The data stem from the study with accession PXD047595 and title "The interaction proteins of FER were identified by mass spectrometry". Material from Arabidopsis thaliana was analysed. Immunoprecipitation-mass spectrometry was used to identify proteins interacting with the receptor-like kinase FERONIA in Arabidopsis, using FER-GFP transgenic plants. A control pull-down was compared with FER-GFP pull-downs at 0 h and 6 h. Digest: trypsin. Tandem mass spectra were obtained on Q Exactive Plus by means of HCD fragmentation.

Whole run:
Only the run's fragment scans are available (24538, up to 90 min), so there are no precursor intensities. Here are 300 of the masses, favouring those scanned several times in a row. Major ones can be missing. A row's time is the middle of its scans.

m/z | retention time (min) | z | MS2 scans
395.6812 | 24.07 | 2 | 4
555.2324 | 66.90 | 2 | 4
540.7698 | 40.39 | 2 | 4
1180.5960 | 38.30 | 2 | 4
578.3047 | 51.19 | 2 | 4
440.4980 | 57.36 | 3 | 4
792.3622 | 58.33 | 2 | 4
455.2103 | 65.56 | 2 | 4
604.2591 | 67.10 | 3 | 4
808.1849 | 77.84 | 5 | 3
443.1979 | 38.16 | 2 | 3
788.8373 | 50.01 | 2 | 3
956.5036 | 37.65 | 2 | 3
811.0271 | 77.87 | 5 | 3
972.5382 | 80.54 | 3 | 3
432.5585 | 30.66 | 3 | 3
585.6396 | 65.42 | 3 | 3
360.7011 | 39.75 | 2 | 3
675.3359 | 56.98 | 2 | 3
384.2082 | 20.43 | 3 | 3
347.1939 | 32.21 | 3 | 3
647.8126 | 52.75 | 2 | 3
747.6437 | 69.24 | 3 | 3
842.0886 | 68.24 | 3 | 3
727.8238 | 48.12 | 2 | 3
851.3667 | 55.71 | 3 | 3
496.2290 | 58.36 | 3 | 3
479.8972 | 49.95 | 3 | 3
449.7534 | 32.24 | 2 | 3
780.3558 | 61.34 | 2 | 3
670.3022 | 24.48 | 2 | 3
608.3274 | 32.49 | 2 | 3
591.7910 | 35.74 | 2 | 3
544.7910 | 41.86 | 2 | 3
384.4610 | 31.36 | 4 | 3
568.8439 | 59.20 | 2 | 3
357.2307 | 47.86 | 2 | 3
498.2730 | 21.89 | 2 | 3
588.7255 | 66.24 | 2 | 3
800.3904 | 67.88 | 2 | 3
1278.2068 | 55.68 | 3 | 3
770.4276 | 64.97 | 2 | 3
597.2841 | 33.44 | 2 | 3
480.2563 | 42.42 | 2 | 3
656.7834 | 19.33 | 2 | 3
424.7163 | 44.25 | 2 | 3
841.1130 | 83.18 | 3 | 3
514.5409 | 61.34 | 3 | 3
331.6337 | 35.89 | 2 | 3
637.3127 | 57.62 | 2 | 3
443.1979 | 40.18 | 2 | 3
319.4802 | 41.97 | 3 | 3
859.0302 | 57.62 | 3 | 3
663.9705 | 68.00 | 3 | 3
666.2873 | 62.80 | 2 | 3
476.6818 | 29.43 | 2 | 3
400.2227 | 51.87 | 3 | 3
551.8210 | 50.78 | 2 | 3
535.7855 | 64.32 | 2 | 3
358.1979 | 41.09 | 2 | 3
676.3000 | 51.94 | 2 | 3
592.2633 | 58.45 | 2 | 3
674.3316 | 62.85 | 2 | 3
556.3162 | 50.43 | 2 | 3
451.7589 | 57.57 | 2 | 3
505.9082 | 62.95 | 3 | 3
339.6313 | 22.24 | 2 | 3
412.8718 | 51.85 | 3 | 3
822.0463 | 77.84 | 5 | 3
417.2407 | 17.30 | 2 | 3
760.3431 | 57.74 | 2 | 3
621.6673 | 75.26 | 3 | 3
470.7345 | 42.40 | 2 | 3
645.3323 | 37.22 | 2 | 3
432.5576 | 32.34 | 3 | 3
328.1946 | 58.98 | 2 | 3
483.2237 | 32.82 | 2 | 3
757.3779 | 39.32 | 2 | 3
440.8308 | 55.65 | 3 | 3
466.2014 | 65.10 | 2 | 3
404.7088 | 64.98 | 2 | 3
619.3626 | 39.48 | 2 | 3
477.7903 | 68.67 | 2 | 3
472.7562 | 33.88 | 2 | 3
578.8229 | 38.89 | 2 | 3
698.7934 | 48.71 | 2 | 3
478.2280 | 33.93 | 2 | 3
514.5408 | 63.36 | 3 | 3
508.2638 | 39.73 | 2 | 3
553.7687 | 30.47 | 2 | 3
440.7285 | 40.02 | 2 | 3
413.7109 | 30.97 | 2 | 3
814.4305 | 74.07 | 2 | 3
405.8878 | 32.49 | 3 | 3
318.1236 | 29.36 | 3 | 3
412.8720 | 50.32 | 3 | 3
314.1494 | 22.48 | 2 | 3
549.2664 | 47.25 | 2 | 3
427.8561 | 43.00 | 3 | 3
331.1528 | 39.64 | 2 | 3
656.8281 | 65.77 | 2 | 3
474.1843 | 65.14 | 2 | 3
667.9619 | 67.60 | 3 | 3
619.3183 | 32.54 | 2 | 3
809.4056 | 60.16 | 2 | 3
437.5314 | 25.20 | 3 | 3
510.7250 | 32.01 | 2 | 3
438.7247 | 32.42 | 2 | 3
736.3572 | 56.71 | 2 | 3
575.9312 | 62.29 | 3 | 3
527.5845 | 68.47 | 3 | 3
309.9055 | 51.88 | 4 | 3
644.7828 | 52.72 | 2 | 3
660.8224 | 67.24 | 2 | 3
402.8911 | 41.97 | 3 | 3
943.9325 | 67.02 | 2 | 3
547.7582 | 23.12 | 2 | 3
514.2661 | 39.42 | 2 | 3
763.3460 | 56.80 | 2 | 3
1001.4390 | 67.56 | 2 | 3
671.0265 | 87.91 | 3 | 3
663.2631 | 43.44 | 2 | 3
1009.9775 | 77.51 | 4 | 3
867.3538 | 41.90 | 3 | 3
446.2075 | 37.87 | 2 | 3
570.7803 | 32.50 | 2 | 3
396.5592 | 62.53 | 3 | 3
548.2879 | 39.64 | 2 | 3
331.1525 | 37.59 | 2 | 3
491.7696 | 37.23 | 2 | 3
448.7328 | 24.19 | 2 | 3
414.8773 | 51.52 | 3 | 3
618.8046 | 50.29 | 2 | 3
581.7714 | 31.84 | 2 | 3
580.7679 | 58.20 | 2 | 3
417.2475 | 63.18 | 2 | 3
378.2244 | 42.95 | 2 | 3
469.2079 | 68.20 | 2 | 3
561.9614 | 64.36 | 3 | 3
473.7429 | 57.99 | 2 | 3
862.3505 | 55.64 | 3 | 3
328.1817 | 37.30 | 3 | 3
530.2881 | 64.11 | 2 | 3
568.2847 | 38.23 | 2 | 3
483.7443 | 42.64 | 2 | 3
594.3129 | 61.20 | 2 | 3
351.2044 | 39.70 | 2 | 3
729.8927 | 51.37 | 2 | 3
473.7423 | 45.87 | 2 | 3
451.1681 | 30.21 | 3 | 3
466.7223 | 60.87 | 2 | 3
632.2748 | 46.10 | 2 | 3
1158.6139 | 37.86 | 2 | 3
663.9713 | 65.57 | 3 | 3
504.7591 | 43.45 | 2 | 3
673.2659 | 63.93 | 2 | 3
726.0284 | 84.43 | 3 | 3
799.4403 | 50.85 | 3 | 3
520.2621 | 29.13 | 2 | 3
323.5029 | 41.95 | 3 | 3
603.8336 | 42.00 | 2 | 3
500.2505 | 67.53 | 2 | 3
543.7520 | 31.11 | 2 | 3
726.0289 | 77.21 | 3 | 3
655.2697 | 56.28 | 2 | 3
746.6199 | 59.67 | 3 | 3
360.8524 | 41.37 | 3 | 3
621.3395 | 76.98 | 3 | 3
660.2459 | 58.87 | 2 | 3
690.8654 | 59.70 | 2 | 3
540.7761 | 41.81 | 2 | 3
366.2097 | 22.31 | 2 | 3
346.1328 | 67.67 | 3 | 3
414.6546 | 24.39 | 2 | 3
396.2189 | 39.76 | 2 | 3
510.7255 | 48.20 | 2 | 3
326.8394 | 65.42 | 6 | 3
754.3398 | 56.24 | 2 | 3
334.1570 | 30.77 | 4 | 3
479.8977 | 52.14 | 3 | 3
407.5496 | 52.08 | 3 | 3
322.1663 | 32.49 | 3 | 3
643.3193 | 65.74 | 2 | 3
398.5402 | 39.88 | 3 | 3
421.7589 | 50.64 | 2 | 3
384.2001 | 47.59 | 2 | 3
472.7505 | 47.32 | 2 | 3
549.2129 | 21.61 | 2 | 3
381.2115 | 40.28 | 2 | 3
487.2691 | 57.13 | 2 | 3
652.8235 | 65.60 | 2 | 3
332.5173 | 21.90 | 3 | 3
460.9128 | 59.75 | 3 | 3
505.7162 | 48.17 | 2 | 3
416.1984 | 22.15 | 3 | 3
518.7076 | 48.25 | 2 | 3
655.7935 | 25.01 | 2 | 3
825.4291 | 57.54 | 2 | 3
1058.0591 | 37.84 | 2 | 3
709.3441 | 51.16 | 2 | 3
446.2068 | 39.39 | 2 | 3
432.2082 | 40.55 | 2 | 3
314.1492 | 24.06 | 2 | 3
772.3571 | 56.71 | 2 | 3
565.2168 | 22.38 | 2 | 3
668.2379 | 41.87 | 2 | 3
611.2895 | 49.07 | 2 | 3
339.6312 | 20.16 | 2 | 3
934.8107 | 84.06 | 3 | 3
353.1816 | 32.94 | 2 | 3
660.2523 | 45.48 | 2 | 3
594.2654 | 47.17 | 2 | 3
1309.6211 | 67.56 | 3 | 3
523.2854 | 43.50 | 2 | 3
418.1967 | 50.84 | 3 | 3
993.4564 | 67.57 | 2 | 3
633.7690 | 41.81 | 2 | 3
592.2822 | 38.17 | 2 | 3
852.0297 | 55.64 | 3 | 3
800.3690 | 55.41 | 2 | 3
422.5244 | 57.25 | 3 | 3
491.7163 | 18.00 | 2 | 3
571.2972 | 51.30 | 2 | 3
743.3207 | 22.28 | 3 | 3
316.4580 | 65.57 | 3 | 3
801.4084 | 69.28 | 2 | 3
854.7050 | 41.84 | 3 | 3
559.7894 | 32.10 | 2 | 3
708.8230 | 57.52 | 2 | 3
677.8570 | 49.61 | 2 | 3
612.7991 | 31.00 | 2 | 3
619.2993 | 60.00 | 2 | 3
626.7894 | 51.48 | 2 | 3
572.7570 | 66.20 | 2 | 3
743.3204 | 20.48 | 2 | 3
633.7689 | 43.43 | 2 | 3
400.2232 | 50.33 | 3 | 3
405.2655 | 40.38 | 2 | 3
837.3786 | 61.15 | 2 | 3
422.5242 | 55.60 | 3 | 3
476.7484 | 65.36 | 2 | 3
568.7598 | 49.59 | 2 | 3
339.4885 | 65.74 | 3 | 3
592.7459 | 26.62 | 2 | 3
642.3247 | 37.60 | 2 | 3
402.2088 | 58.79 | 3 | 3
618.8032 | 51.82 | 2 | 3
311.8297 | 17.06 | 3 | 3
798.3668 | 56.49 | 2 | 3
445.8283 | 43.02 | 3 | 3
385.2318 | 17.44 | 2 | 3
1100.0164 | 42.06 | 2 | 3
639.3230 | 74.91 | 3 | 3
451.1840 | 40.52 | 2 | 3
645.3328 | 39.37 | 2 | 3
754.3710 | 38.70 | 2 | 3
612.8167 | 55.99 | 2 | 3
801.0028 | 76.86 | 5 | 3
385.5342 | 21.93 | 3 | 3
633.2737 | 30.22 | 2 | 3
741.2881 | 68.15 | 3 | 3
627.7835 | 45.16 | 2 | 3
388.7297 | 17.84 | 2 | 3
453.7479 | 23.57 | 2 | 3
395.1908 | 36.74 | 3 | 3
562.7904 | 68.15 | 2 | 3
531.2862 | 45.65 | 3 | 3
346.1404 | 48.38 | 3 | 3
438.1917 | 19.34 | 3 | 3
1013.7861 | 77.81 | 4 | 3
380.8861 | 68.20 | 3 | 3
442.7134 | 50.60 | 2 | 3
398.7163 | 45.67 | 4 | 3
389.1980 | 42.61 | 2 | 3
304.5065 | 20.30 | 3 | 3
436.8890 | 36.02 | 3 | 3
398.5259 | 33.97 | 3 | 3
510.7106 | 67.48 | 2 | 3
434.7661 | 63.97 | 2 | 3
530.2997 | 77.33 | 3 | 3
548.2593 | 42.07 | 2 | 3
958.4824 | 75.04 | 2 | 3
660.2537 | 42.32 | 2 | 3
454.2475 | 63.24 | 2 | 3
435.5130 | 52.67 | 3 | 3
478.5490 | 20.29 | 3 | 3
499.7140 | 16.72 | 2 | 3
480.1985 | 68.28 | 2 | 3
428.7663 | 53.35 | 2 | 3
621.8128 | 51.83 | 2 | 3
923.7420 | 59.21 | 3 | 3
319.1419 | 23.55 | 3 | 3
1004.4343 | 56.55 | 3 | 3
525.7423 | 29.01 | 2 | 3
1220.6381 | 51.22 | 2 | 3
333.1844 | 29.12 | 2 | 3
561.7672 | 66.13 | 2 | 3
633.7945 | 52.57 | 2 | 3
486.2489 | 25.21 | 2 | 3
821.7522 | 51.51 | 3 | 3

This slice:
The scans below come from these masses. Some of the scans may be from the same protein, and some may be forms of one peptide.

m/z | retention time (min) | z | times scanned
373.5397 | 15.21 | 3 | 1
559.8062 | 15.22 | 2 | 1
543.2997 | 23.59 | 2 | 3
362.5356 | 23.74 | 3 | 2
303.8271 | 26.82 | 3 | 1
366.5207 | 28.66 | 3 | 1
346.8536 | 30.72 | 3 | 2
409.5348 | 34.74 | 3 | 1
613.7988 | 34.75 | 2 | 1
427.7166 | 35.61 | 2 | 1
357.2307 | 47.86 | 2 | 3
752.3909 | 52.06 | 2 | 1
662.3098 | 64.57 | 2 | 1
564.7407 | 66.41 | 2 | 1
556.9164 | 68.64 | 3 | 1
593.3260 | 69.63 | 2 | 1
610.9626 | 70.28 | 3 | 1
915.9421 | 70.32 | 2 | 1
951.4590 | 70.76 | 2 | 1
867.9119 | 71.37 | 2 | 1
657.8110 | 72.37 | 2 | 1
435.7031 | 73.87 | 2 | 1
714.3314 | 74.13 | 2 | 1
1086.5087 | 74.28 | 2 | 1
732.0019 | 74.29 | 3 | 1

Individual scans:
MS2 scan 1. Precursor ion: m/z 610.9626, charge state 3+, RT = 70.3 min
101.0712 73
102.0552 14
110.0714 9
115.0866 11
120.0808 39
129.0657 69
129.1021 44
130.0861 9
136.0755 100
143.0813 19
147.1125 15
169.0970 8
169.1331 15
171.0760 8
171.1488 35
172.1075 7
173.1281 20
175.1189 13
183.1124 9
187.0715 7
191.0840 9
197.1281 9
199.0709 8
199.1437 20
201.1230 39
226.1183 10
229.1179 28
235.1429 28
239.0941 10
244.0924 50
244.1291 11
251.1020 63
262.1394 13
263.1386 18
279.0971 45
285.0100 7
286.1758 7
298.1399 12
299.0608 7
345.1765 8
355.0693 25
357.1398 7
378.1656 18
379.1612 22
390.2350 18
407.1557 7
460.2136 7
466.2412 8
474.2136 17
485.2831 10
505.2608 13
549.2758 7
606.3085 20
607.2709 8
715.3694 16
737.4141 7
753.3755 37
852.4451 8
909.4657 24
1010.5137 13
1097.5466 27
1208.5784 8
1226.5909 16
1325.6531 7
Best candidate: GADYVVESTGVFTDKDK
Certainty: confident
Other candidates: none in contention
From: Glyceraldehyde-3-phosphate dehydrogenase GAPC1, cytosolic (GAPC1, P25858)
Peak assignments: y1 +K 147.1125; y2 +D 262.1394; y3 +K 390.2350; y4 +D 505.2608; y5 +T 606.3085; y6 +F 753.3755; y7 +V 852.4451; y8 +G 909.4657; y9 +T 1010.5137; y10 +S 1097.5466; y10++ 549.2758; y11 +E 1226.5909; y12 +V 1325.6531; b2 +GA 129.0657; b3 +D 244.0924; b4 +Y 407.1557; y1-H2O 129.1021; y1-NH3 130.0861; y2-H2O 244.1291; y11-H2O 1208.5784; a2 101.0712; a4 379.1612; internal-VV-CO 171.1488; internal-AD 187.0715; internal-VV 199.1437; internal-VE-CO 201.1230; internal-VE 229.1179; internal-YV-CO 235.1429; internal-DY-CO 251.1020; internal-YV 263.1386; internal-DY 279.0971; internal-TDK 345.1765; internal-DYV 378.1656; imm E 102.0552; imm F 120.0808; imm Y 136.0755

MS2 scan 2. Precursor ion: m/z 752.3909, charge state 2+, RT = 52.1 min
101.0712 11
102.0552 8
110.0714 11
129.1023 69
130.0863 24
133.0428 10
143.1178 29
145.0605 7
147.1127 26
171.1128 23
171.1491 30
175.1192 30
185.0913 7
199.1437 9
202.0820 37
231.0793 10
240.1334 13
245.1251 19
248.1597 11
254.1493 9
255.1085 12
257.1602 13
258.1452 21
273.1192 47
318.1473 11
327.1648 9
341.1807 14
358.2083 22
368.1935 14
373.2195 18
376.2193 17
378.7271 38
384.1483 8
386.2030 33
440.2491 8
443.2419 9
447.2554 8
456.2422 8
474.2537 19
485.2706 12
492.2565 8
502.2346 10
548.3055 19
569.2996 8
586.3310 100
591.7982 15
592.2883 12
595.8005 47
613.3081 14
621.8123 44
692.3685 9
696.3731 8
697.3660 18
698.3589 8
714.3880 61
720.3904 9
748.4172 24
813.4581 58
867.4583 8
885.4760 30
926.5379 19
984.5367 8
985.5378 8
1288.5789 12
Best candidate: GLM[Oxidation]TTVHSITATQK
Certainty: probable
Other candidates: none in contention
From: Glyceraldehyde-3-phosphate dehydrogenase GAPC1, cytosolic (GAPC1, P25858) (or a close relative)
Peak assignments: y1 +K 147.1127; y3 +TQ 376.2193; y4 +A 447.2554; y5 +T 548.3055; y7 +SI 748.4172; y8 +H 885.4760; y8++ 443.2419; y9 +V 984.5367; b2 +GL 171.1128; b3 +M[Oxidation] 318.1473; y1-H2O 129.1023; y1-NH3 130.0863; y2-H2O 257.1602; y2-NH3 258.1452; y3-H2O 358.2083; y8-H2O 867.4583; b3-CH4SO 254.1493; b5-CH4SO 456.2422; b5-H2O 502.2346; b7-CH4SO 692.3685; a2 143.1178; precursor-CH4SO++ 720.3904; imm Q 101.0712; imm H 110.0714; y9 isotope 985.5378

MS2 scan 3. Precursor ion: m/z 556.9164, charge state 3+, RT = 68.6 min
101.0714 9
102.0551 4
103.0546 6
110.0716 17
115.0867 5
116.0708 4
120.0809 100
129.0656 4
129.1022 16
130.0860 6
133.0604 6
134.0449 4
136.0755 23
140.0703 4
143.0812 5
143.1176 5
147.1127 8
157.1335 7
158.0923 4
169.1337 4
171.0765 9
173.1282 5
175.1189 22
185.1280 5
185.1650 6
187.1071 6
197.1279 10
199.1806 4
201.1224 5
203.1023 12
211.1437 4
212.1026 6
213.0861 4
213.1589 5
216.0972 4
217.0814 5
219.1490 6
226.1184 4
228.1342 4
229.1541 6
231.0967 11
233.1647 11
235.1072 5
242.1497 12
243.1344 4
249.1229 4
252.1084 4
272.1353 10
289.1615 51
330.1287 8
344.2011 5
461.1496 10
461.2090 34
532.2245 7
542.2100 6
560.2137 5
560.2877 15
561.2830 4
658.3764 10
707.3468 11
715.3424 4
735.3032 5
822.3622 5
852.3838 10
Best candidate: TEDDVVSTDFVGDNR
Certainty: confident
Other candidates: none in contention
From: Glyceraldehyde-3-phosphate dehydrogenase GAPC1, cytosolic (GAPC1, P25858) (or a close relative)
Peak assignments: y1 +R 175.1189; y2 +N 289.1615; y4 +GD 461.2090; y6 +FV 707.3468; y7 +D 822.3622; b2 +TE 231.0967; b4 +DD 461.1496; b5 +V 560.2137; y1-NH3 158.0923; y2-NH3 272.1353; b2-H2O 213.0861; b5-H2O 542.2100; a2 203.1023; a5 532.2245; internal-VS 187.1071; internal-TD 217.0814; internal-DDV 330.1287; imm E 102.0551; imm F 120.0809

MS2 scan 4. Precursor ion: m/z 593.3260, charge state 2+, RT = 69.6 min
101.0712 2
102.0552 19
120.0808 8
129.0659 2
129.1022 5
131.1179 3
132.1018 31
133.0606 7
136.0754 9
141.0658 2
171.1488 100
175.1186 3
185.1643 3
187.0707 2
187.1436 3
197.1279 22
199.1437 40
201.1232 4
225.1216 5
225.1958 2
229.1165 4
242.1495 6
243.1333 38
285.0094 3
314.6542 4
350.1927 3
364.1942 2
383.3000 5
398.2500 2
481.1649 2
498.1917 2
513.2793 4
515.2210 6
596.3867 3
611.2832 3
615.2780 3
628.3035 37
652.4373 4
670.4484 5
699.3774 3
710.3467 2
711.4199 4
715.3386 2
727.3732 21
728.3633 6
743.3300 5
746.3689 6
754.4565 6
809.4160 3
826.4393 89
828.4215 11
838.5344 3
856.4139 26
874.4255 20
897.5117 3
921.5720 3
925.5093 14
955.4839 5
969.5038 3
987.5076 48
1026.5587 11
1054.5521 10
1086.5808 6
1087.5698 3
Best candidate: VVLQRDDVEL
Certainty: confident
Other candidates: none in contention
From: Glyceraldehyde-3-phosphate dehydrogenase GAPC1, cytosolic (GAPC1, P25858) (or a close relative)
Peak assignments: y1 +L 132.1018; y6 746.3689; y7 +Q 874.4255; y8 +L 987.5076; y9 +V 1086.5808; b2 +VV 199.1437; b5 +LQR 596.3867; b6 +D 711.4199; b7 +D 826.4393; b8 +V 925.5093; b9 +E 1054.5521; y2-H2O 243.1333; y6-H2O 728.3633; y7-H2O 856.4139; y8-H2O 969.5038; b7-NH3 809.4160; a2 171.1488; a8 897.5117; a9 1026.5587; internal-VE-CO 201.1232; internal-VE 229.1165; internal-LQ 242.1495; internal-LQR 398.2500; internal-LQRD 513.2793; internal-QRDD 515.2210; imm Q 101.0712; imm E 102.0552

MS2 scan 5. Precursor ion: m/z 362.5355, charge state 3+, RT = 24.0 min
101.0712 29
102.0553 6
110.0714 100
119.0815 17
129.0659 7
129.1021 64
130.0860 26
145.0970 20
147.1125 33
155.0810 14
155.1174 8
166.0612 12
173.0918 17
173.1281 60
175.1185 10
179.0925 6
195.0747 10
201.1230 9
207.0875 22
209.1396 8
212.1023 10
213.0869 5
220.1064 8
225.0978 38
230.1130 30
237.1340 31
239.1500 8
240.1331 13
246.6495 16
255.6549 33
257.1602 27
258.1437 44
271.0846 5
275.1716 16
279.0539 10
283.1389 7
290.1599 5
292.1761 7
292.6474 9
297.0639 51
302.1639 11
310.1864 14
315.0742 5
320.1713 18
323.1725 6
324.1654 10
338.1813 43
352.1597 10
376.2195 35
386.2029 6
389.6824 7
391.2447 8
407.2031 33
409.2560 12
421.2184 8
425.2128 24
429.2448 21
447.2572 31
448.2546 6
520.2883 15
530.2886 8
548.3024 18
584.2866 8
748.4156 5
Relative to scan 2, this peptide measures about 418.18 Da lighter. The peaks in common include scan 2's y1, y3, y4, y5 and y7.
Best candidate: TVHSITATQK
Certainty: confident
Other candidates: none in contention
From: Glyceraldehyde-3-phosphate dehydrogenase GAPC1, cytosolic (GAPC1, P25858) (or a close relative)
Peak assignments: y1 +K 147.1125; y2 +Q 275.1716; y3 +T 376.2195; y4 +A 447.2572; y5 +T 548.3024; y7 +SI 748.4156; b2 +TV 201.1230; b3 +H 338.1813; b4 +S 425.2128; b6++ +IT 320.1713; y1-H2O 129.1021; y1-NH3 130.0860; y2-H2O 257.1602; y2-NH3 258.1437; y4-H2O 429.2448; y5-H2O 530.2886; b4-H2O 407.2031; b5-H2O 520.2883; a2 173.1281; a3 310.1864; internal-TA-CO 145.0970; internal-TA-H2O 155.0810; internal-TA 173.0918; internal-HS-H2O 207.0875; internal-VH-CO 209.1396; internal-TQ-H2O 212.1023; internal-HS 225.0978; internal-TQ 230.1130; internal-VH 237.1340; internal-VHS 324.1654; imm Q 101.0712; imm H 110.0714

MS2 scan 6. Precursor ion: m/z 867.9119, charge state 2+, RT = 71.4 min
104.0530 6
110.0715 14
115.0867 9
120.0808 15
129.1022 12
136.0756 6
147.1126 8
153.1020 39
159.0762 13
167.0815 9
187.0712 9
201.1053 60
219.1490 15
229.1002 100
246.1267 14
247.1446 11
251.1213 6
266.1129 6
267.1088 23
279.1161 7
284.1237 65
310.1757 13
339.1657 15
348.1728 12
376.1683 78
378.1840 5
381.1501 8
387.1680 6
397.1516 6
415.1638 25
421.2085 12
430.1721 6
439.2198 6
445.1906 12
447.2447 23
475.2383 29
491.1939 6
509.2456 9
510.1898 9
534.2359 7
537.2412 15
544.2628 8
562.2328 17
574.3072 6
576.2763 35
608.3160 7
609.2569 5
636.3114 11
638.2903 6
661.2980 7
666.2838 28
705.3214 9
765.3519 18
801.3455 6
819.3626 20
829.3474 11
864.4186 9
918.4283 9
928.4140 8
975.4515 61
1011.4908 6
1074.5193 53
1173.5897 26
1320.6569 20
Best candidate: DAPMFVVGVNEHEYK
Certainty: confident
Other candidates: none in contention
From: Glyceraldehyde-3-phosphate dehydrogenase GAPC1, cytosolic (GAPC1, P25858) (or a close relative)
Peak assignments: y1 +K 147.1126; y2 +Y 310.1757; y3 +E 439.2198; y4 +H 576.2763; y5 +E 705.3214; y6 +N 819.3626; y7 +V 918.4283; y8 +G 975.4515; y9 +V 1074.5193; y10 +V 1173.5897; y11 +F 1320.6569; b2 +DA 187.0712; b3 +P 284.1237; b4 +M 415.1638; b5 +F 562.2328; b6 +V 661.2980; y1-H2O 129.1022; y3-H2O 421.2085; y6-H2O 801.3455; b3-H2O 266.1129; b4-H2O 397.1516; a2 159.0762; a4 387.1680; a5 534.2359; internal-PM-CO 201.1053; internal-FV-CO 219.1490; internal-PM 229.1002; internal-FV 247.1446; internal-MF-CO 251.1213; internal-EH 267.1088; internal-MF 279.1161; internal-PMF 376.1683; internal-MFV 378.1840; internal-NEH 381.1501; internal-HEY 430.1721; internal-PMFV 475.2383; internal-NEHE 510.1898; internal-PMFVV 574.3072; imm M 104.0530; imm H 110.0715; imm F 120.0808; imm Y 136.0756

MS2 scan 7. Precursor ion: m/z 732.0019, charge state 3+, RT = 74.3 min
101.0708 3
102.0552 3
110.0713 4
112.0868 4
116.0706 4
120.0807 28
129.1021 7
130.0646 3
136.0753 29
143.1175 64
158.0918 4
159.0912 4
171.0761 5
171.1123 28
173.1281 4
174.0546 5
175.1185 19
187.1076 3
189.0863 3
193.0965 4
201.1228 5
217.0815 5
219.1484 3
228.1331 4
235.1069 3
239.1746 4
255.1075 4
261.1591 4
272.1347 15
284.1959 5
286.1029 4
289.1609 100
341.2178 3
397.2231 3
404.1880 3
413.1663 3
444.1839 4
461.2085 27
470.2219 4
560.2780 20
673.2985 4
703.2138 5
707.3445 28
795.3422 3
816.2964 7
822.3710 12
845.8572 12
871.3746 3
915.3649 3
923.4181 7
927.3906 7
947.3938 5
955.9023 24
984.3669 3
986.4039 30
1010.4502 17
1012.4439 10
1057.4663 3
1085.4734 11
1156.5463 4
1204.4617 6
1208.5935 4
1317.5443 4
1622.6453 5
Compared with scan 3, this peptide measures about 525.26 Da heavier. The peaks in common include that scan's y1, y2, y4, y6 and y7. Shifted by that mass: that scan's b4 to 986.4039 (b9 here), b5 to 1085.4734 (b10 here).
Best candidate: GILGYTEDDVVSTDFVGDNR plus a sodium ion in place of a proton (+21.982 Da), site not determined
Certainty: probable
Other candidates: none in contention
From: Glyceraldehyde-3-phosphate dehydrogenase GAPC1, cytosolic (GAPC1, P25858) (or a close relative)
Peak assignments: y1 +R 175.1185; y2 +N 289.1609; y3 +D 404.1880; y4 +G 461.2085; y5 +V 560.2780; y6 +F 707.3445; y7 +D 822.3710; y8 +T 923.4181; y9 +S 1010.4502; y11 +VV 1208.5935; y14++ +E[Cation:Na]DD 795.3422; y15++ +T 845.8572; y16++ +Y 927.3906; y17++ +G 955.9023; y18++ +L 1012.4439; b2 +GI 171.1123; b3 +L 284.1959; b4 +G 341.2178; b8 871.3746; b9 +D 986.4039; b10 +V 1085.4734; y1-NH3 158.0918; y2-NH3 272.1347; y4-NH3 444.1839; y17-NH3++ 947.3938; a2 143.1175; internal-ST-H2O 171.0761; internal-VS 187.1076; internal-ST 189.0863; internal-TD 217.0815; imm R-NH3 112.0868; imm F 120.0807; imm Y 136.0753

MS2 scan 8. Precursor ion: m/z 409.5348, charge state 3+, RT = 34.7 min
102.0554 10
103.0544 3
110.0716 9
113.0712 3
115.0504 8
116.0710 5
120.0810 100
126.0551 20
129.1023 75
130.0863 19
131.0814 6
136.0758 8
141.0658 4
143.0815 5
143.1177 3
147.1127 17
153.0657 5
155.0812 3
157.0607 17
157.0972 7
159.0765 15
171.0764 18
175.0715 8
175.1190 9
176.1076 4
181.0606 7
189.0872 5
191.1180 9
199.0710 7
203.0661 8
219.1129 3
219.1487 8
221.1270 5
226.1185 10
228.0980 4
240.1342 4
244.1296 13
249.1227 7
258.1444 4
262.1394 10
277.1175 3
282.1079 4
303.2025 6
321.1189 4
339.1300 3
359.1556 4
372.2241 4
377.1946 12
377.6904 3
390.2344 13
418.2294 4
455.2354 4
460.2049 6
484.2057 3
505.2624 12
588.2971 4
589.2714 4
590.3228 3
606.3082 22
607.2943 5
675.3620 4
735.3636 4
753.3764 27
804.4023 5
Against scan 1, the neutral mass is about 604.28 Da lighter. The peaks in common include that scan's y1, y2, y3, y4, y5 and y6.
Best candidate: ESTGVFTDKDK
Certainty: confident
Other candidates: none in contention
From: Glyceraldehyde-3-phosphate dehydrogenase GAPC1, cytosolic (GAPC1, P25858) (or a close relative)
Peak assignments: y1 +K 147.1127; y2 +D 262.1394; y3 +K 390.2344; y4 +D 505.2624; y5 +T 606.3082; y6 +F 753.3764; y6++ 377.1946; y8++ +GV 455.2354; y1-H2O 129.1023; y1-NH3 130.0863; y2-H2O 244.1296; y3-H2O 372.2241; y5-H2O 588.2971; y6-H2O 735.3636; b2-H2O 199.0710; a1 102.0554; a2 189.0872; internal-TG-CO 131.0814; internal-TG-H2O 141.0658; internal-GV 157.0972; internal-TG 159.0765; internal-FT-CO 221.1270; internal-TGV-H2O 240.1342; internal-FT 249.1227; internal-TGV 258.1444; internal-DKD 359.1556; internal-TDKD 460.2049; imm F 120.0810

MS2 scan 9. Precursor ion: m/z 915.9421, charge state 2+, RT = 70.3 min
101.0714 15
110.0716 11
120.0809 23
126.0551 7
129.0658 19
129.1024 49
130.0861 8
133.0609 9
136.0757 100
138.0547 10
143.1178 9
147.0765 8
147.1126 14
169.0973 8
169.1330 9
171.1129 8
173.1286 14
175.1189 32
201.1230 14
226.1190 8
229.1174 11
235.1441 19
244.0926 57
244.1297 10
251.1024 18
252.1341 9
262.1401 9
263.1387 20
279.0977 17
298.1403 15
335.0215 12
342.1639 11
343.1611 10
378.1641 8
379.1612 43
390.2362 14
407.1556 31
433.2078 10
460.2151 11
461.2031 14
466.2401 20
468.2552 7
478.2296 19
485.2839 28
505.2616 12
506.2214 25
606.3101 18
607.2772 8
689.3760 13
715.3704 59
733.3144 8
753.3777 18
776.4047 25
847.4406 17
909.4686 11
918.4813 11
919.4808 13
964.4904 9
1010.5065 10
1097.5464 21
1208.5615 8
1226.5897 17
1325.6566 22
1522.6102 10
The same neutral mass as scan 1, at another charge and at about the same time. Shared peaks include scan 1's y4, y5, y6, y8, y9, y10, y11 and y12.
Best candidate: GADYVVESTGVFTDKDK
Certainty: confident
Other candidates: none in contention
From: Glyceraldehyde-3-phosphate dehydrogenase GAPC1, cytosolic (GAPC1, P25858)
Peak assignments: y1 +K 147.1126; y2 +D 262.1401; y3 +K 390.2362; y4 +D 505.2616; y5 +T 606.3101; y6 +F 753.3777; y8 +GV 909.4686; y9 +T 1010.5065; y10 +S 1097.5464; y11 +E 1226.5897; y12 +V 1325.6566; b2 +GA 129.0658; b3 +D 244.0926; b4 +Y 407.1556; b5 +V 506.2214; y1-H2O 129.1024; y1-NH3 130.0861; y2-H2O 244.1297; a2 101.0714; a4 379.1612; a5 478.2296; internal-VE-CO 201.1230; internal-VE 229.1174; internal-YV-CO 235.1441; internal-DY-CO 251.1024; internal-YV 263.1387; internal-DY 279.0977; internal-DYV 378.1641; imm F 120.0809; imm Y 136.0757

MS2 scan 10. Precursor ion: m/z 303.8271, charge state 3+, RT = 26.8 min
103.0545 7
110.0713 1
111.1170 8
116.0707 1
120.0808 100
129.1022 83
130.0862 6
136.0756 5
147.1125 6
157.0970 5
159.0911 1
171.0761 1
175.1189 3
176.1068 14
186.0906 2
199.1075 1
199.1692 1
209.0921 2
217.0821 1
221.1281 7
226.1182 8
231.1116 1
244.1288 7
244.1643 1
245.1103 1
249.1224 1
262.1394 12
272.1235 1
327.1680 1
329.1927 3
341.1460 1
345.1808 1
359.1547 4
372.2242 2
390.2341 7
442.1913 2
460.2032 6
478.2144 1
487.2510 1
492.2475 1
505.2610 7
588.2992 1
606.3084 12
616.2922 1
Relative to scan 8, this peptide measures about 317.12 Da lighter. Shared peaks include scan 8's y1, y2, y3, y4 and y5.
Best candidate: GVFTDKDK
Certainty: confident
Other candidates: none in contention
From: Glyceraldehyde-3-phosphate dehydrogenase GAPC1, cytosolic (GAPC1, P25858) (or a close relative)
Peak assignments: y1 +K 147.1125; y2 +D 262.1394; y3 +K 390.2341; y4 +D 505.2610; y5 +T 606.3084; b2 +GV 157.0970; y1-NH3 130.0862; y2-H2O 244.1288; y2-NH3 245.1103; y3-H2O 372.2242; y4-H2O 487.2510; y5-H2O 588.2992; a2 129.1022; internal-TD 217.0821; internal-FT-CO 221.1281; internal-FT-H2O 231.1116; internal-FT 249.1224; internal-DKD 359.1547; internal-TDKD 460.2032; internal-FTDK 492.2475; imm F 120.0808

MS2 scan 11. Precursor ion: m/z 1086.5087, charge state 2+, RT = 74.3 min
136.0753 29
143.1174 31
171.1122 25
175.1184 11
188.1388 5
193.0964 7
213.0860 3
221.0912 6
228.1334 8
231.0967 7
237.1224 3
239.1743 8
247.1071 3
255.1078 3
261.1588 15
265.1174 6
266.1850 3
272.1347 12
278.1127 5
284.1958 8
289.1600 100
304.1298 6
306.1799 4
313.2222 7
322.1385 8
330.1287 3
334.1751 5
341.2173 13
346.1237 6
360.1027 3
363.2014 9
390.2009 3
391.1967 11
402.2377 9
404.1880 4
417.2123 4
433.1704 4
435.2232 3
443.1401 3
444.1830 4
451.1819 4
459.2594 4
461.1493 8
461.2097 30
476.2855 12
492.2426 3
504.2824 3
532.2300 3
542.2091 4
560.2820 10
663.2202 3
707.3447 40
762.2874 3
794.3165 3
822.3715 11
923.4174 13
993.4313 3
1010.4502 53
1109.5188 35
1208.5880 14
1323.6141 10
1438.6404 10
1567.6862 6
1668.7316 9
Relative to scan 7, this peptide measures about 21.98 Da lighter. The peaks in common include scan 7's y3, y4, y5, y6, y7, y8, y9 and y11.
Best candidate: GILGYTEDDVVSTDFVGDNR
Certainty: confident
Other candidates: none in contention
From: Glyceraldehyde-3-phosphate dehydrogenase GAPC1, cytosolic (GAPC1, P25858) (or a close relative)
Peak assignments: y1 +R 175.1184; y2 +N 289.1600; y3 +D 404.1880; y4 +G 461.2097; y5 +V 560.2820; y6 +F 707.3447; y7 +D 822.3715; y8 +T 923.4174; y9 +S 1010.4502; y10 +V 1109.5188; y11 +V 1208.5880; y12 +D 1323.6141; y13 +D 1438.6404; y14 +E 1567.6862; y15 +T 1668.7316; b2 +GI 171.1122; b3 +L 284.1958; b4 +G 341.2173; b5 +Y 504.2824; y2-NH3 272.1347; y4-NH3 444.1830; y9-NH3 993.4313; b3-H2O 266.1850; a2 143.1174; a4 313.2222; a5 476.2855; internal-GY-CO 193.0964; internal-TE-H2O 213.0860; internal-GY 221.0912; internal-TE 231.0967; internal-YT-CO 237.1224; internal-YT-H2O 247.1071; internal-YT 265.1174; internal-GYT-H2O 304.1298; internal-GYT 322.1385; internal-DDV 330.1287; internal-LGY 334.1751; internal-TED 346.1237; internal-EDD 360.1027; internal-LGYT 435.2232; internal-GYTE 451.1819; internal-TEDD 461.1493; imm Y 136.0753

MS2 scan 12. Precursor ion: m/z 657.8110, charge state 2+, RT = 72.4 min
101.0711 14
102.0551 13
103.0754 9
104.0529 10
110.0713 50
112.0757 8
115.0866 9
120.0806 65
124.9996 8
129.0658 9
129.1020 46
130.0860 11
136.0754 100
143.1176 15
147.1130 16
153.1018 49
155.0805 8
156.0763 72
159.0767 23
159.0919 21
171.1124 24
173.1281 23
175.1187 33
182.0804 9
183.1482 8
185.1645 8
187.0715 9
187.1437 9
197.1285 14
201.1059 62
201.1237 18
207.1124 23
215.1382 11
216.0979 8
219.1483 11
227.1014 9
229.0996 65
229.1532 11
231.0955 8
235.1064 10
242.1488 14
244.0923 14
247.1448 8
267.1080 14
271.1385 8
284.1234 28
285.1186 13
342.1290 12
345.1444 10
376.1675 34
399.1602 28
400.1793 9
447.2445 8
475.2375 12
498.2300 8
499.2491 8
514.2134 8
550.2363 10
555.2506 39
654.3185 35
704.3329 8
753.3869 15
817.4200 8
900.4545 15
Compared with scan 6, the neutral mass is about 420.20 Da lighter. Shared peaks include that scan's b2 and b3. Shifted by that mass: that scan's y4 to 156.0763 (y1 here), y5 to 285.1186 (y2 here), y6 to 399.1602 (y3 here), y7 to 498.2300 (y4 here), y8 to 555.2506 (y5 here).
Best candidate: DAPMFVVGVNEH
Certainty: confident
Other candidates: none in contention
From: Glyceraldehyde-3-phosphate dehydrogenase GAPC1, cytosolic (GAPC1, P25858) (or a close relative)
Peak assignments: y1 +H 156.0763; y2 +E 285.1186; y3 +N 399.1602; y4 +V 498.2300; y5 +G 555.2506; y6 +V 654.3185; y7 +V 753.3869; y8 +F 900.4545; b2 +DA 187.0715; b3 +P 284.1234; y2-H2O 267.1080; a2 159.0767; internal-GVN 271.1385; internal-PMF 376.1675; internal-GVNE 400.1793; internal-PMFV 475.2375; imm E 102.0551; imm M 104.0529; imm H 110.0713; imm F 120.0806

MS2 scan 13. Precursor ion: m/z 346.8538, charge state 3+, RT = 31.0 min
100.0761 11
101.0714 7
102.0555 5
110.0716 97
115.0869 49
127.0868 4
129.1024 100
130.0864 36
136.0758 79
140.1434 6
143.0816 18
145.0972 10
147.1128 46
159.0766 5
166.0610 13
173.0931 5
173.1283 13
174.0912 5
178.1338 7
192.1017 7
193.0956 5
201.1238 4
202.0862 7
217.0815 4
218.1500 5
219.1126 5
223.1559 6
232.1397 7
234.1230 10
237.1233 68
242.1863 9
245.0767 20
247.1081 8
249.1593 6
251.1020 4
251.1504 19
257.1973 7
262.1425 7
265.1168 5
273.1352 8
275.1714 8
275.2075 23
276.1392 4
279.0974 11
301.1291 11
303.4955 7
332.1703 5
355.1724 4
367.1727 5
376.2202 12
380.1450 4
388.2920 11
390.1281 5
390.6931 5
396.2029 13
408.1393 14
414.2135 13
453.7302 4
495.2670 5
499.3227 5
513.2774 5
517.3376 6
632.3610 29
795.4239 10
Best candidate: AATYDEIKK
Certainty: confident
Other candidates: none in contention
From: Glyceraldehyde-3-phosphate dehydrogenase GAPC1, cytosolic (GAPC1, P25858) (or a close relative)
Peak assignments: y1 +K 147.1128; y2 +K 275.2075; y3 +I 388.2920; y4 +E 517.3376; y5 +D 632.3610; y6 +Y 795.4239; b2 +AA 143.0816; y1-H2O 129.1024; y1-NH3 130.0864; y2-H2O 257.1973; y4-H2O 499.3227; a2 115.0869; internal-TYD 380.1450; internal-YDE-H2O 390.1281; internal-YDE 408.1393; imm E 102.0555; imm Y 136.0758

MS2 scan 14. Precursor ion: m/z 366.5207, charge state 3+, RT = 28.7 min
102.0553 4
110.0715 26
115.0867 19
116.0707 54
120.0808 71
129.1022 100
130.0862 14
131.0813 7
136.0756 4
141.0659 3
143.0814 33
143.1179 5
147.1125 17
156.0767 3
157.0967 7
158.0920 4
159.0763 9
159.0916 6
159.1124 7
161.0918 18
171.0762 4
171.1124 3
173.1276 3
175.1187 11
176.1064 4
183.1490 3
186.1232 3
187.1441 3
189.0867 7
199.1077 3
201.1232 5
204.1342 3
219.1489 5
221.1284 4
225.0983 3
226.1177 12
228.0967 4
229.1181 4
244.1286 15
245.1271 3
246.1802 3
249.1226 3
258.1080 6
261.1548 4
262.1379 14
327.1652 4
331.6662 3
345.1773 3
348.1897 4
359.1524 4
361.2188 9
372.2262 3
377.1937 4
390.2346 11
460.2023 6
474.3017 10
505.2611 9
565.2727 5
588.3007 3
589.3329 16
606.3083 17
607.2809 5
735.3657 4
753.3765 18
Relative to scan 8, the neutral mass is about 129.04 Da lighter. Shared peaks include scan 8's y1, y2, y3, y4, y5, y6 and y6++.
Best candidate: STGVFTDKDK
Certainty: confident
Other candidates: none in contention
From: Glyceraldehyde-3-phosphate dehydrogenase GAPC1, cytosolic (GAPC1, P25858) (or a close relative)
Peak assignments: y1 +K 147.1125; y2 +D 262.1379; y3 +K 390.2346; y4 +D 505.2611; y5 +T 606.3083; y6 +F 753.3765; y6++ 377.1937; b2 +ST 189.0867; b4 +GV 345.1773; y1-H2O 129.1022; y1-NH3 130.0862; y2-H2O 244.1286; y3-H2O 372.2262; y5-H2O 588.3007; y6-H2O 735.3657; b2-H2O 171.0762; b3-H2O 228.0967; b4-H2O 327.1652; a2 161.0918; internal-VFT 348.1897; internal-DKD 359.1524; internal-TDKD 460.2023; imm F 120.0808

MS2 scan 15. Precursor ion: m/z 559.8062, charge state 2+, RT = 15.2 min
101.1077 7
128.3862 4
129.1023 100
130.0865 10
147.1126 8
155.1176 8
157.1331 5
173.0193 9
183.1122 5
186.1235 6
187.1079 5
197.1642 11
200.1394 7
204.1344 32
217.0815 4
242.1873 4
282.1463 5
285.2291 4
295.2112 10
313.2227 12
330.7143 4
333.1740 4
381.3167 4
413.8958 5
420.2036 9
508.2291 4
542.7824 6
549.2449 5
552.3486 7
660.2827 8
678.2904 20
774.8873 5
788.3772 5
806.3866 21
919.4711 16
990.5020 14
Best candidate: KAIKEESEGK
Certainty: confident
Other candidates: none in contention
From: Glyceraldehyde-3-phosphate dehydrogenase GAPC1, cytosolic (GAPC1, P25858) (or a close relative)
Peak assignments: y1 +K 147.1126; y2 +G 204.1344; y3 +E 333.1740; y4 +S 420.2036; y5 +E 549.2449; y6 +E 678.2904; y7 +K 806.3866; y8 +I 919.4711; y9 +A 990.5020; b2 +KA 200.1394; b3 +I 313.2227; y1-H2O 129.1023; y1-NH3 130.0865; y2-H2O 186.1235; y2-NH3 187.1079; y6-H2O 660.2827; y7-H2O 788.3772; b2-NH3 183.1122; b3-H2O 295.2112; b5-H2O 552.3486; a1 101.1077; a3 285.2291; internal-ES 217.0815; internal-IK 242.1873

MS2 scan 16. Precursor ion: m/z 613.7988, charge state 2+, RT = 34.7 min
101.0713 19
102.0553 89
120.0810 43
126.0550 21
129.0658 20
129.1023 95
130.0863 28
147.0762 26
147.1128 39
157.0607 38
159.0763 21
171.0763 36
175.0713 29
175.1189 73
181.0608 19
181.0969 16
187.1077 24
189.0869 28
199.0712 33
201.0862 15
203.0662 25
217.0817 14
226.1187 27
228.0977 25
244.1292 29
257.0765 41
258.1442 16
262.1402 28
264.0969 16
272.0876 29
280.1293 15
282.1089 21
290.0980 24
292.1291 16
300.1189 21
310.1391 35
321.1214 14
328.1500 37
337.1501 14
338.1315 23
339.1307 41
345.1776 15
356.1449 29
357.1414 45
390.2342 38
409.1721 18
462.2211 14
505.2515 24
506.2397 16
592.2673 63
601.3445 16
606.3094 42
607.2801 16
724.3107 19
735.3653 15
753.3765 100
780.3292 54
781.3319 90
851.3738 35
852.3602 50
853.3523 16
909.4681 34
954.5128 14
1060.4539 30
The same neutral mass as scan 8, at another charge and at about the same time. Shared peaks include that scan's y1, y2, y3, y5 and y6.
Best candidate: ESTGVFTDKDK
Certainty: confident
Other candidates: none in contention
From: Glyceraldehyde-3-phosphate dehydrogenase GAPC1, cytosolic (GAPC1, P25858) (or a close relative)
Peak assignments: y1 +K 147.1128; y2 +D 262.1402; y3 +K 390.2342; y5 +TD 606.3094; y6 +F 753.3765; y8 +GV 909.4681; b2 +ES 217.0817; y1-H2O 129.1023; y1-NH3 130.0863; y2-H2O 244.1292; y6-H2O 735.3653; b2-H2O 199.0712; b3-H2O 300.1189; b4-H2O 357.1414; a1 102.0553; a2 189.0869; internal-TGV 258.1442; internal-TDK 345.1776; imm F 120.0810

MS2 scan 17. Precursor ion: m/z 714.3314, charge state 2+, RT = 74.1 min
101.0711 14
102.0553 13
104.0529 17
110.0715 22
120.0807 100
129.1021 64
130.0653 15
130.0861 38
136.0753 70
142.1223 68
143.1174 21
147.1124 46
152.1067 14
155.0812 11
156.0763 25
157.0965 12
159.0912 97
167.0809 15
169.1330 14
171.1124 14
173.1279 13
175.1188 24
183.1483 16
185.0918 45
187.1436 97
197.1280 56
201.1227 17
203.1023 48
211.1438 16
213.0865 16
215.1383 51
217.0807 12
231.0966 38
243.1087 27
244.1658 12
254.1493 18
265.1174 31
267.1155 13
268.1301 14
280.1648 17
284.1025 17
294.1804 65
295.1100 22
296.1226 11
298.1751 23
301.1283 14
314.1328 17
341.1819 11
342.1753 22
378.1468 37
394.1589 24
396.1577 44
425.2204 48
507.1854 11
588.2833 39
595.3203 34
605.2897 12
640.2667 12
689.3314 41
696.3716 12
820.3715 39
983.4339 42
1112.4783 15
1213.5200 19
Best candidate: ITTEYMTYMFK
Certainty: confident
Other candidates: none in contention
From: Glyceraldehyde-3-phosphate dehydrogenase GAPC1, cytosolic (GAPC1, P25858) (or a close relative)
Peak assignments: y1 +K 147.1124; y2 +F 294.1804; y3 +M 425.2204; y4 +Y 588.2833; y5 +T 689.3314; y6 +M 820.3715; y7 +Y 983.4339; y8 +E 1112.4783; y9 +T 1213.5200; b2 +IT 215.1383; y1-H2O 129.1021; y1-NH3 130.0861; b2-H2O 197.1280; b3-H2O 298.1751; a2 187.1436; internal-TT-H2O 185.0918; internal-TT 203.1023; internal-TE-H2O 213.0865; internal-TE 231.0966; internal-TY 265.1174; internal-YM-CO 267.1155; internal-YM 295.1100; internal-YMT-H2O 378.1468; internal-TEY 394.1589; internal-YMT 396.1577; imm E 102.0553; imm M 104.0529; imm F 120.0807; imm Y 136.0753

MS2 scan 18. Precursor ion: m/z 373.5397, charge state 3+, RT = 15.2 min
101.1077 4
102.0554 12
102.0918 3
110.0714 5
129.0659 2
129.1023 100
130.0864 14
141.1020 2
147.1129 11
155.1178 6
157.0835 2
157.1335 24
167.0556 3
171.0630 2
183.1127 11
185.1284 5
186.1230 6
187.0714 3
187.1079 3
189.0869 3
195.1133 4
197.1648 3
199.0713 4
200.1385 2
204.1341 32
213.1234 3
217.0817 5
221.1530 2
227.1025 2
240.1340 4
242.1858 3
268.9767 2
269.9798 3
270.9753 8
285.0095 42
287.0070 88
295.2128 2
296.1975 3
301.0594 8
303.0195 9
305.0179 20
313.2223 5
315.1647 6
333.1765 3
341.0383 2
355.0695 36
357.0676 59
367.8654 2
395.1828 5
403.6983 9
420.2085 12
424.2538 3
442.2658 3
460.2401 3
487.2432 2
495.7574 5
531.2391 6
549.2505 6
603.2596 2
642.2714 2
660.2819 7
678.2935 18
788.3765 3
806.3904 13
Same neutral mass as scan 15, at another charge and at about the same time. The peaks in common include scan 15's b3, y1, y2, y3, y4, y5, y6 and y7.
Best candidate: KAIKEESEGK
Certainty: confident
Other candidates: none in contention
From: Glyceraldehyde-3-phosphate dehydrogenase GAPC1, cytosolic (GAPC1, P25858) (or a close relative)
Peak assignments: y1 +K 147.1129; y2 +G 204.1341; y3 +E 333.1765; y4 +S 420.2085; y5 +E 549.2505; y6 +E 678.2935; y7 +K 806.3904; y7++ 403.6983; y8++ +I 460.2401; y9++ +A 495.7574; b2 +KA 200.1385; b3 +I 313.2223; y1-H2O 129.1023; y1-NH3 130.0864; y2-H2O 186.1230; y2-NH3 187.1079; y3-H2O 315.1647; y5-H2O 531.2391; y6-H2O 660.2819; y7-H2O 788.3765; y7-NH3++ 395.1828; y9-NH3++ 487.2432; b2-NH3 183.1127; b3-H2O 295.2128; b3-NH3 296.1975; a1 101.1077; precursor-NH3+++ 367.8654; internal-AIKE 442.2658; imm E 102.0554

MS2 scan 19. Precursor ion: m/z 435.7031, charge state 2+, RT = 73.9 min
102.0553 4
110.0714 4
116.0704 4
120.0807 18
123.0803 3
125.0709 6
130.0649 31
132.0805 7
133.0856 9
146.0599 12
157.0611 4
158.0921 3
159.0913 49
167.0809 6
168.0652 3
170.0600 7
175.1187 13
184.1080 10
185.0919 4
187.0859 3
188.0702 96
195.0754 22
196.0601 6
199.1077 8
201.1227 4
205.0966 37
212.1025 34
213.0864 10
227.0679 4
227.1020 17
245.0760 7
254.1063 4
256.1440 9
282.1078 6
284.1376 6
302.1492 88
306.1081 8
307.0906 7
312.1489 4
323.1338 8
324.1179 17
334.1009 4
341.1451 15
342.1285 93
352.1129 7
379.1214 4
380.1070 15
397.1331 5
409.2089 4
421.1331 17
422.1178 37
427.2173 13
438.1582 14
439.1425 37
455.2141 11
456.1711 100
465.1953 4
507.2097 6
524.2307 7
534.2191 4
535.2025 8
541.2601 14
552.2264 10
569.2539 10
Best candidate: NPEDIPW
Certainty: confident
Other candidates: none in contention
From: Glyceraldehyde-3-phosphate dehydrogenase GAPC1, cytosolic (GAPC1, P25858) (or a close relative)
Peak assignments: y1 +W 205.0966; y2 +P 302.1492; b2 +NP 212.1025; b3 +E 341.1451; b4 +D 456.1711; b5 +I 569.2539; y1-H2O 187.0859; y2-H2O 284.1376; b2-NH3 195.0754; b3-H2O 323.1338; b3-NH3 324.1179; b4-H2O 438.1582; b4-NH3 439.1425; b5-NH3 552.2264; a2 184.1080; a5 541.2601; internal-PE-CO 199.1077; internal-ED-H2O 227.0679; internal-PE 227.1020; internal-ED 245.0760; internal-PED 342.1285; internal-PEDI 455.2141; imm E 102.0553; imm W 159.0913

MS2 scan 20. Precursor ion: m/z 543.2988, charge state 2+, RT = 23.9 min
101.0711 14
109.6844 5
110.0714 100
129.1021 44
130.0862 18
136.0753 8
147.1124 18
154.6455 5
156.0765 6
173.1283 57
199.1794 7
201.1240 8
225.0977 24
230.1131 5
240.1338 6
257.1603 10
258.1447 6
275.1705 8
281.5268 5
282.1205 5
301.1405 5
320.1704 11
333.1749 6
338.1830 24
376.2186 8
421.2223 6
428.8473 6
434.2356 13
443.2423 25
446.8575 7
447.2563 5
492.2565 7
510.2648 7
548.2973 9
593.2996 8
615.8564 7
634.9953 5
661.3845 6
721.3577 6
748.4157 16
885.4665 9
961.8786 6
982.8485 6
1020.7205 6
The same neutral mass as scan 5, in a different charge state and at about the same time. The peaks in common include that scan's b3, b6++, y1, y2, y3, y4, y5 and y7.
Best candidate: TVHSITATQK
Certainty: confident
Other candidates: none in contention
From: Glyceraldehyde-3-phosphate dehydrogenase GAPC1, cytosolic (GAPC1, P25858) (or a close relative)
Peak assignments: y1 +K 147.1124; y2 +Q 275.1705; y3 +T 376.2186; y4 +A 447.2563; y5 +T 548.2973; y6 +I 661.3845; y7 +S 748.4157; y8 +H 885.4665; y8++ 443.2423; b2 +TV 201.1240; b3 +H 338.1830; b6++ +SIT 320.1704; y1-H2O 129.1021; y1-NH3 130.0862; y2-H2O 257.1603; y2-NH3 258.1447; y8-H2O++ 434.2356; a2 173.1283; internal-HS 225.0977; internal-TQ 230.1131; imm Q 101.0711; imm H 110.0714

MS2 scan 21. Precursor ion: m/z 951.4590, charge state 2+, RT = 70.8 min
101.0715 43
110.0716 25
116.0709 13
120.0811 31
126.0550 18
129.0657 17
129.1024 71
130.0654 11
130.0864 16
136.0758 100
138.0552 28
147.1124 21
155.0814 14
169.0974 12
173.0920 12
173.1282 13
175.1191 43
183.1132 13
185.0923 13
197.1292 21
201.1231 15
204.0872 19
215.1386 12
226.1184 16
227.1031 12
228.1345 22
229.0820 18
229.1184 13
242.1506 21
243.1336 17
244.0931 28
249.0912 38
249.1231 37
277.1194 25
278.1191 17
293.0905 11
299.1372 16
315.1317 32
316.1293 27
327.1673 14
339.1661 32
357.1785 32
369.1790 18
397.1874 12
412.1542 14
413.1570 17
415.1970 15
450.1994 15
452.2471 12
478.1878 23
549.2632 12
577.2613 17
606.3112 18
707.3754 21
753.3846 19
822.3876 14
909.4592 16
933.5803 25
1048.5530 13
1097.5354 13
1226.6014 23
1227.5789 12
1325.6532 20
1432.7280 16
Relative to scan 9, the neutral mass is about 71.03 Da heavier. The peaks in common include scan 9's y1, y5, y6, y8, y10, y11 and y12. Shifted by that mass: that scan's b3 to 315.1317 (b4 here), b4 to 478.1878 (b5 here), b5 to 577.2613 (b6 here).
Best candidate: AGADYVVESTGVFTDKDK
Certainty: confident
Other candidates: none in contention
From: Glyceraldehyde-3-phosphate dehydrogenase GAPC1, cytosolic (GAPC1, P25858)
Peak assignments: y1 +K 147.1124; y5 606.3112; y6 +F 753.3846; y8 +GV 909.4592; y10 +ST 1097.5354; y11 +E 1226.6014; y12 +V 1325.6532; b2 +AG 129.0657; b4 +AD 315.1317; b5 +Y 478.1878; b6 +V 577.2613; y1-H2O 129.1024; y1-NH3 130.0864; a2 101.0715; a5 450.1994; a6 549.2632; internal-GAD 244.0931; imm F 120.0811; imm Y 136.0758

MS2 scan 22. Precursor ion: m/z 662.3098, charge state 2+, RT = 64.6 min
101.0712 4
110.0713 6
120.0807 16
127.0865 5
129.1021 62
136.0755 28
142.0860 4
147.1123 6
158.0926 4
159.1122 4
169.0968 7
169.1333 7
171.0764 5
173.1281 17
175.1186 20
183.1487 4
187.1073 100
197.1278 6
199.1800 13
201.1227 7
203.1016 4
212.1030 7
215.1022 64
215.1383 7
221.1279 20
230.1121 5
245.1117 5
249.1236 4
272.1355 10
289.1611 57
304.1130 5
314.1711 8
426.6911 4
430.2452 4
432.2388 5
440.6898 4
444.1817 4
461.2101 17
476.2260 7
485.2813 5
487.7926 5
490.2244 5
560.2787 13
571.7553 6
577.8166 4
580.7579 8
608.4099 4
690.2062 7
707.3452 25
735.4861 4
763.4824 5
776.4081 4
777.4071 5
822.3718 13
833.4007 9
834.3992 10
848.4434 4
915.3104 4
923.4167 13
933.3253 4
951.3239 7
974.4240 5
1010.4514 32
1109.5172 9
Relative to scan 3, the neutral mass is about 345.12 Da lighter. Shared peaks include scan 3's y1, y2, y4, y6 and y7.
Best candidate: DVVSTDFVGDNR
Certainty: confident
Other candidates: none in contention
From: Glyceraldehyde-3-phosphate dehydrogenase GAPC1, cytosolic (GAPC1, P25858) (or a close relative)
Peak assignments: y1 +R 175.1186; y2 +N 289.1611; y4 +GD 461.2101; y5 +V 560.2787; y6 +F 707.3452; y7 +D 822.3718; y8 +T 923.4167; y9 +S 1010.4514; y10 +V 1109.5172; b2 +DV 215.1022; b3 +V 314.1711; y1-NH3 158.0926; y2-NH3 272.1355; y4-NH3 444.1817; a2 187.1073; internal-STD 304.1130; imm F 120.0807

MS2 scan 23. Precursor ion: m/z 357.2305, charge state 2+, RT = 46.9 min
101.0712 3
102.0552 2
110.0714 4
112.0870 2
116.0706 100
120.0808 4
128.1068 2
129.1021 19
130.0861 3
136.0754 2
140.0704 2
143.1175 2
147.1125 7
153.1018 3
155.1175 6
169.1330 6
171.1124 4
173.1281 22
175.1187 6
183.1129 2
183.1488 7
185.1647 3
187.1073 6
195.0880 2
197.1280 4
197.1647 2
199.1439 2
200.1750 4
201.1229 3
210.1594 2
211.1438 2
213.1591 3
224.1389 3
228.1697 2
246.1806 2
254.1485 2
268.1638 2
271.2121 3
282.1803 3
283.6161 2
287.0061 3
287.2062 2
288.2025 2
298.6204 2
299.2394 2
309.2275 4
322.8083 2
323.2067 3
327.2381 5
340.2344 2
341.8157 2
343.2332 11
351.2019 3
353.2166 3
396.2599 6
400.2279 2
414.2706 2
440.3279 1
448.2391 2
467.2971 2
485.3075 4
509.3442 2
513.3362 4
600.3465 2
Best candidate: KVVISAP
Certainty: confident
Other candidates: none in contention
From: Glyceraldehyde-3-phosphate dehydrogenase GAPC1, cytosolic (GAPC1, P25858) (or a close relative)
Peak assignments: y1 +P 116.0706; y2 +A 187.1073; b2 +KV 228.1697; b3 +V 327.2381; b4 +I 440.3279; b2-H2O 210.1594; b2-NH3 211.1438; b3-H2O 309.2275; b5-H2O 509.3442; a2 200.1750; a3 299.2394

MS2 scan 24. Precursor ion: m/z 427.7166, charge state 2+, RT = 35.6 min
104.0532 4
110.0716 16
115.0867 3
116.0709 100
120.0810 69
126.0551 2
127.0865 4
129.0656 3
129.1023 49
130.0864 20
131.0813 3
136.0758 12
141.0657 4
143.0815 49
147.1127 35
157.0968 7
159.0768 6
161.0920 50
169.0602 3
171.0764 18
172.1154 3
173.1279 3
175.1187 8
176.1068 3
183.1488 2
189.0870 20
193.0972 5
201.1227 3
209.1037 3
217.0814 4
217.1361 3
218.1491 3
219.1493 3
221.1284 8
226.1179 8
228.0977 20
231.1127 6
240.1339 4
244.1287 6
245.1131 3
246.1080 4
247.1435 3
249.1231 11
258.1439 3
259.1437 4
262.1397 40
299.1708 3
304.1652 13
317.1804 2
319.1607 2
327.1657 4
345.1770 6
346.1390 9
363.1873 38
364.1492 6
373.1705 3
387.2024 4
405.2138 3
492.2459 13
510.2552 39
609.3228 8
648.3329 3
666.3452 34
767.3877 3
Relative to scan 14, the neutral mass is about 243.12 Da lighter. Shared peaks include that scan's b2, b4, y1 and y2. Moved by the same mass: that scan's y5 to 363.1873 (y3 here), y6 to 510.2552 (y4 here).
Best candidate: STGVFTDK
Certainty: confident
Other candidates: none in contention
From: Glyceraldehyde-3-phosphate dehydrogenase GAPC1, cytosolic (GAPC1, P25858) (or a close relative)
Peak assignments: y1 +K 147.1127; y2 +D 262.1397; y3 +T 363.1873; y4 +F 510.2552; y5 +V 609.3228; y6 +G 666.3452; y7 +T 767.3877; b2 +ST 189.0870; b3 +G 246.1080; b4 +V 345.1770; b5 +F 492.2459; y1-H2O 129.1023; y1-NH3 130.0864; y2-H2O 244.1287; y2-NH3 245.1131; y6-H2O 648.3329; b2-H2O 171.0764; b3-H2O 228.0977; b4-H2O 327.1657; a2 161.0920; a4 317.1804; internal-TG-CO 131.0813; internal-TG-H2O 141.0657; internal-GV 157.0968; internal-TG 159.0768; internal-TD 217.0814; internal-VF-CO 219.1493; internal-FT-CO 221.1284; internal-FT-H2O 231.1127; internal-TGV-H2O 240.1339; internal-VF 247.1435; internal-FT 249.1231; internal-TGV 258.1439; internal-GVF 304.1652; internal-FTD-H2O 346.1390; internal-FTD 364.1492; internal-TGVF 405.2138; imm F 120.0810

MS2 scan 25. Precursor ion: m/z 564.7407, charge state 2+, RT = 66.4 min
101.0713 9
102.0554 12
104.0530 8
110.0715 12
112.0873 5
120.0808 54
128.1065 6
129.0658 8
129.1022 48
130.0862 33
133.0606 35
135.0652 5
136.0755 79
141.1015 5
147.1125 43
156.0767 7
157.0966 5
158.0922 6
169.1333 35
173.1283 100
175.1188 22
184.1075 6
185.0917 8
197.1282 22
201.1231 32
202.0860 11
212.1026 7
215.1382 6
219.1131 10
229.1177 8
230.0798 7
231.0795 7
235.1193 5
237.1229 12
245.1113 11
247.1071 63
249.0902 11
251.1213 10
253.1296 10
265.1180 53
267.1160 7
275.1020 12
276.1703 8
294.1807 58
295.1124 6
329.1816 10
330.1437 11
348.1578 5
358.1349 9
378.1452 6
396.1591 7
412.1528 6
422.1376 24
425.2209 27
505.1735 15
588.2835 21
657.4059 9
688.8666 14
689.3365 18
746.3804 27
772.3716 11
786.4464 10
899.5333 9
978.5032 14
Compared with scan 17, this peptide measures about 299.18 Da lighter. Shared peaks include that scan's y1, y2, y3, y4 and y5.
Best candidate: EYM[Oxidation]TYMFK
Certainty: confident
Other candidates: none in contention
From: Glyceraldehyde-3-phosphate dehydrogenase GAPC1, cytosolic (GAPC1, P25858) (or a close relative)
Peak assignments: y1 +K 147.1125; y2 +F 294.1807; y3 +M 425.2209; y4 +Y 588.2835; y5 +T 689.3365; y1-H2O 129.1022; y1-NH3 130.0862; y2-H2O 276.1703; y6-CH4SO 772.3716; b2-H2O 275.1020; b3-H2O 422.1376; a1 102.0554; a2 265.1180; a3 412.1528; internal-TYM-H2O 378.1452; internal-TYM 396.1591; imm M 104.0530; imm F 120.0808; imm Y 136.0755

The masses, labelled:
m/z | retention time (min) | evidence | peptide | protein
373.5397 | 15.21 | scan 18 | KAIKEESEGK | GAPC1 (or a close relative)
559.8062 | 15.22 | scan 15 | KAIKEESEGK | GAPC1 (or a close relative)
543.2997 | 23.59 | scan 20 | TVHSITATQK | GAPC1 (or a close relative)
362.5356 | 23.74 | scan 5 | TVHSITATQK | GAPC1 (or a close relative)
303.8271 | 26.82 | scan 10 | GVFTDKDK | GAPC1 (or a close relative)
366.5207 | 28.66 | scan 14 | STGVFTDKDK | GAPC1 (or a close relative)
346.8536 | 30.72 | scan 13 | AATYDEIKK | GAPC1 (or a close relative)
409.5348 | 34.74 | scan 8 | ESTGVFTDKDK | GAPC1 (or a close relative)
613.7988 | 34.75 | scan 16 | ESTGVFTDKDK | GAPC1 (or a close relative)
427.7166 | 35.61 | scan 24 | STGVFTDK | GAPC1 (or a close relative)
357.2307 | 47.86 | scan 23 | KVVISAP | GAPC1 (or a close relative)
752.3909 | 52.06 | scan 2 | GLM[Oxidation]TTVHSITATQK | GAPC1 (or a close relative)
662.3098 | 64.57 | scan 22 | DVVSTDFVGDNR | GAPC1 (or a close relative)
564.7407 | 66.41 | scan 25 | EYM[Oxidation]TYMFK | GAPC1 (or a close relative)
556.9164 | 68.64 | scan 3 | TEDDVVSTDFVGDNR | GAPC1 (or a close relative)
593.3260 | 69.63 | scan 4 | VVLQRDDVEL | GAPC1 (or a close relative)
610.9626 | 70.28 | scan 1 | GADYVVESTGVFTDKDK | GAPC1
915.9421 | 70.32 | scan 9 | GADYVVESTGVFTDKDK | GAPC1
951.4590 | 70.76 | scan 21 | AGADYVVESTGVFTDKDK | GAPC1
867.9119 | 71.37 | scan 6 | DAPMFVVGVNEHEYK | GAPC1 (or a close relative)
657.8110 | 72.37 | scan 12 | DAPMFVVGVNEH | GAPC1 (or a close relative)
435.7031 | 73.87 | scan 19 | NPEDIPW | GAPC1 (or a close relative)
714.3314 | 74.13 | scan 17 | ITTEYMTYMFK | GAPC1 (or a close relative)
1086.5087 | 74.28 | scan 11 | GILGYTEDDVVSTDFVGDNR | GAPC1 (or a close relative)
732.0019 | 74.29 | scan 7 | GILGYTEDDVVSTDFVGDNR with a sodium ion in place of a proton (+21.982 Da) (unlocalised) | GAPC1 (or a close relative)

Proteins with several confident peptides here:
- Scans 1, 2, 3, 4, 5, 6, 7, 8, 9, 10, 11, 12, 13, 14, 15, 16, 17, 18, 19, 20, 21, 22, 23, 24 and 25: 20 peptides of Glyceraldehyde-3-phosphate dehydrogenase GAPC1, cytosolic (GAPC1, P25858). These scans cover residues 23-32, 40-50, 85-91, 94-111, 122-128, 131-145, 177-190, 256-273 and 276-295 of its 338 residues. 18 of the peptides could also come from a close relative.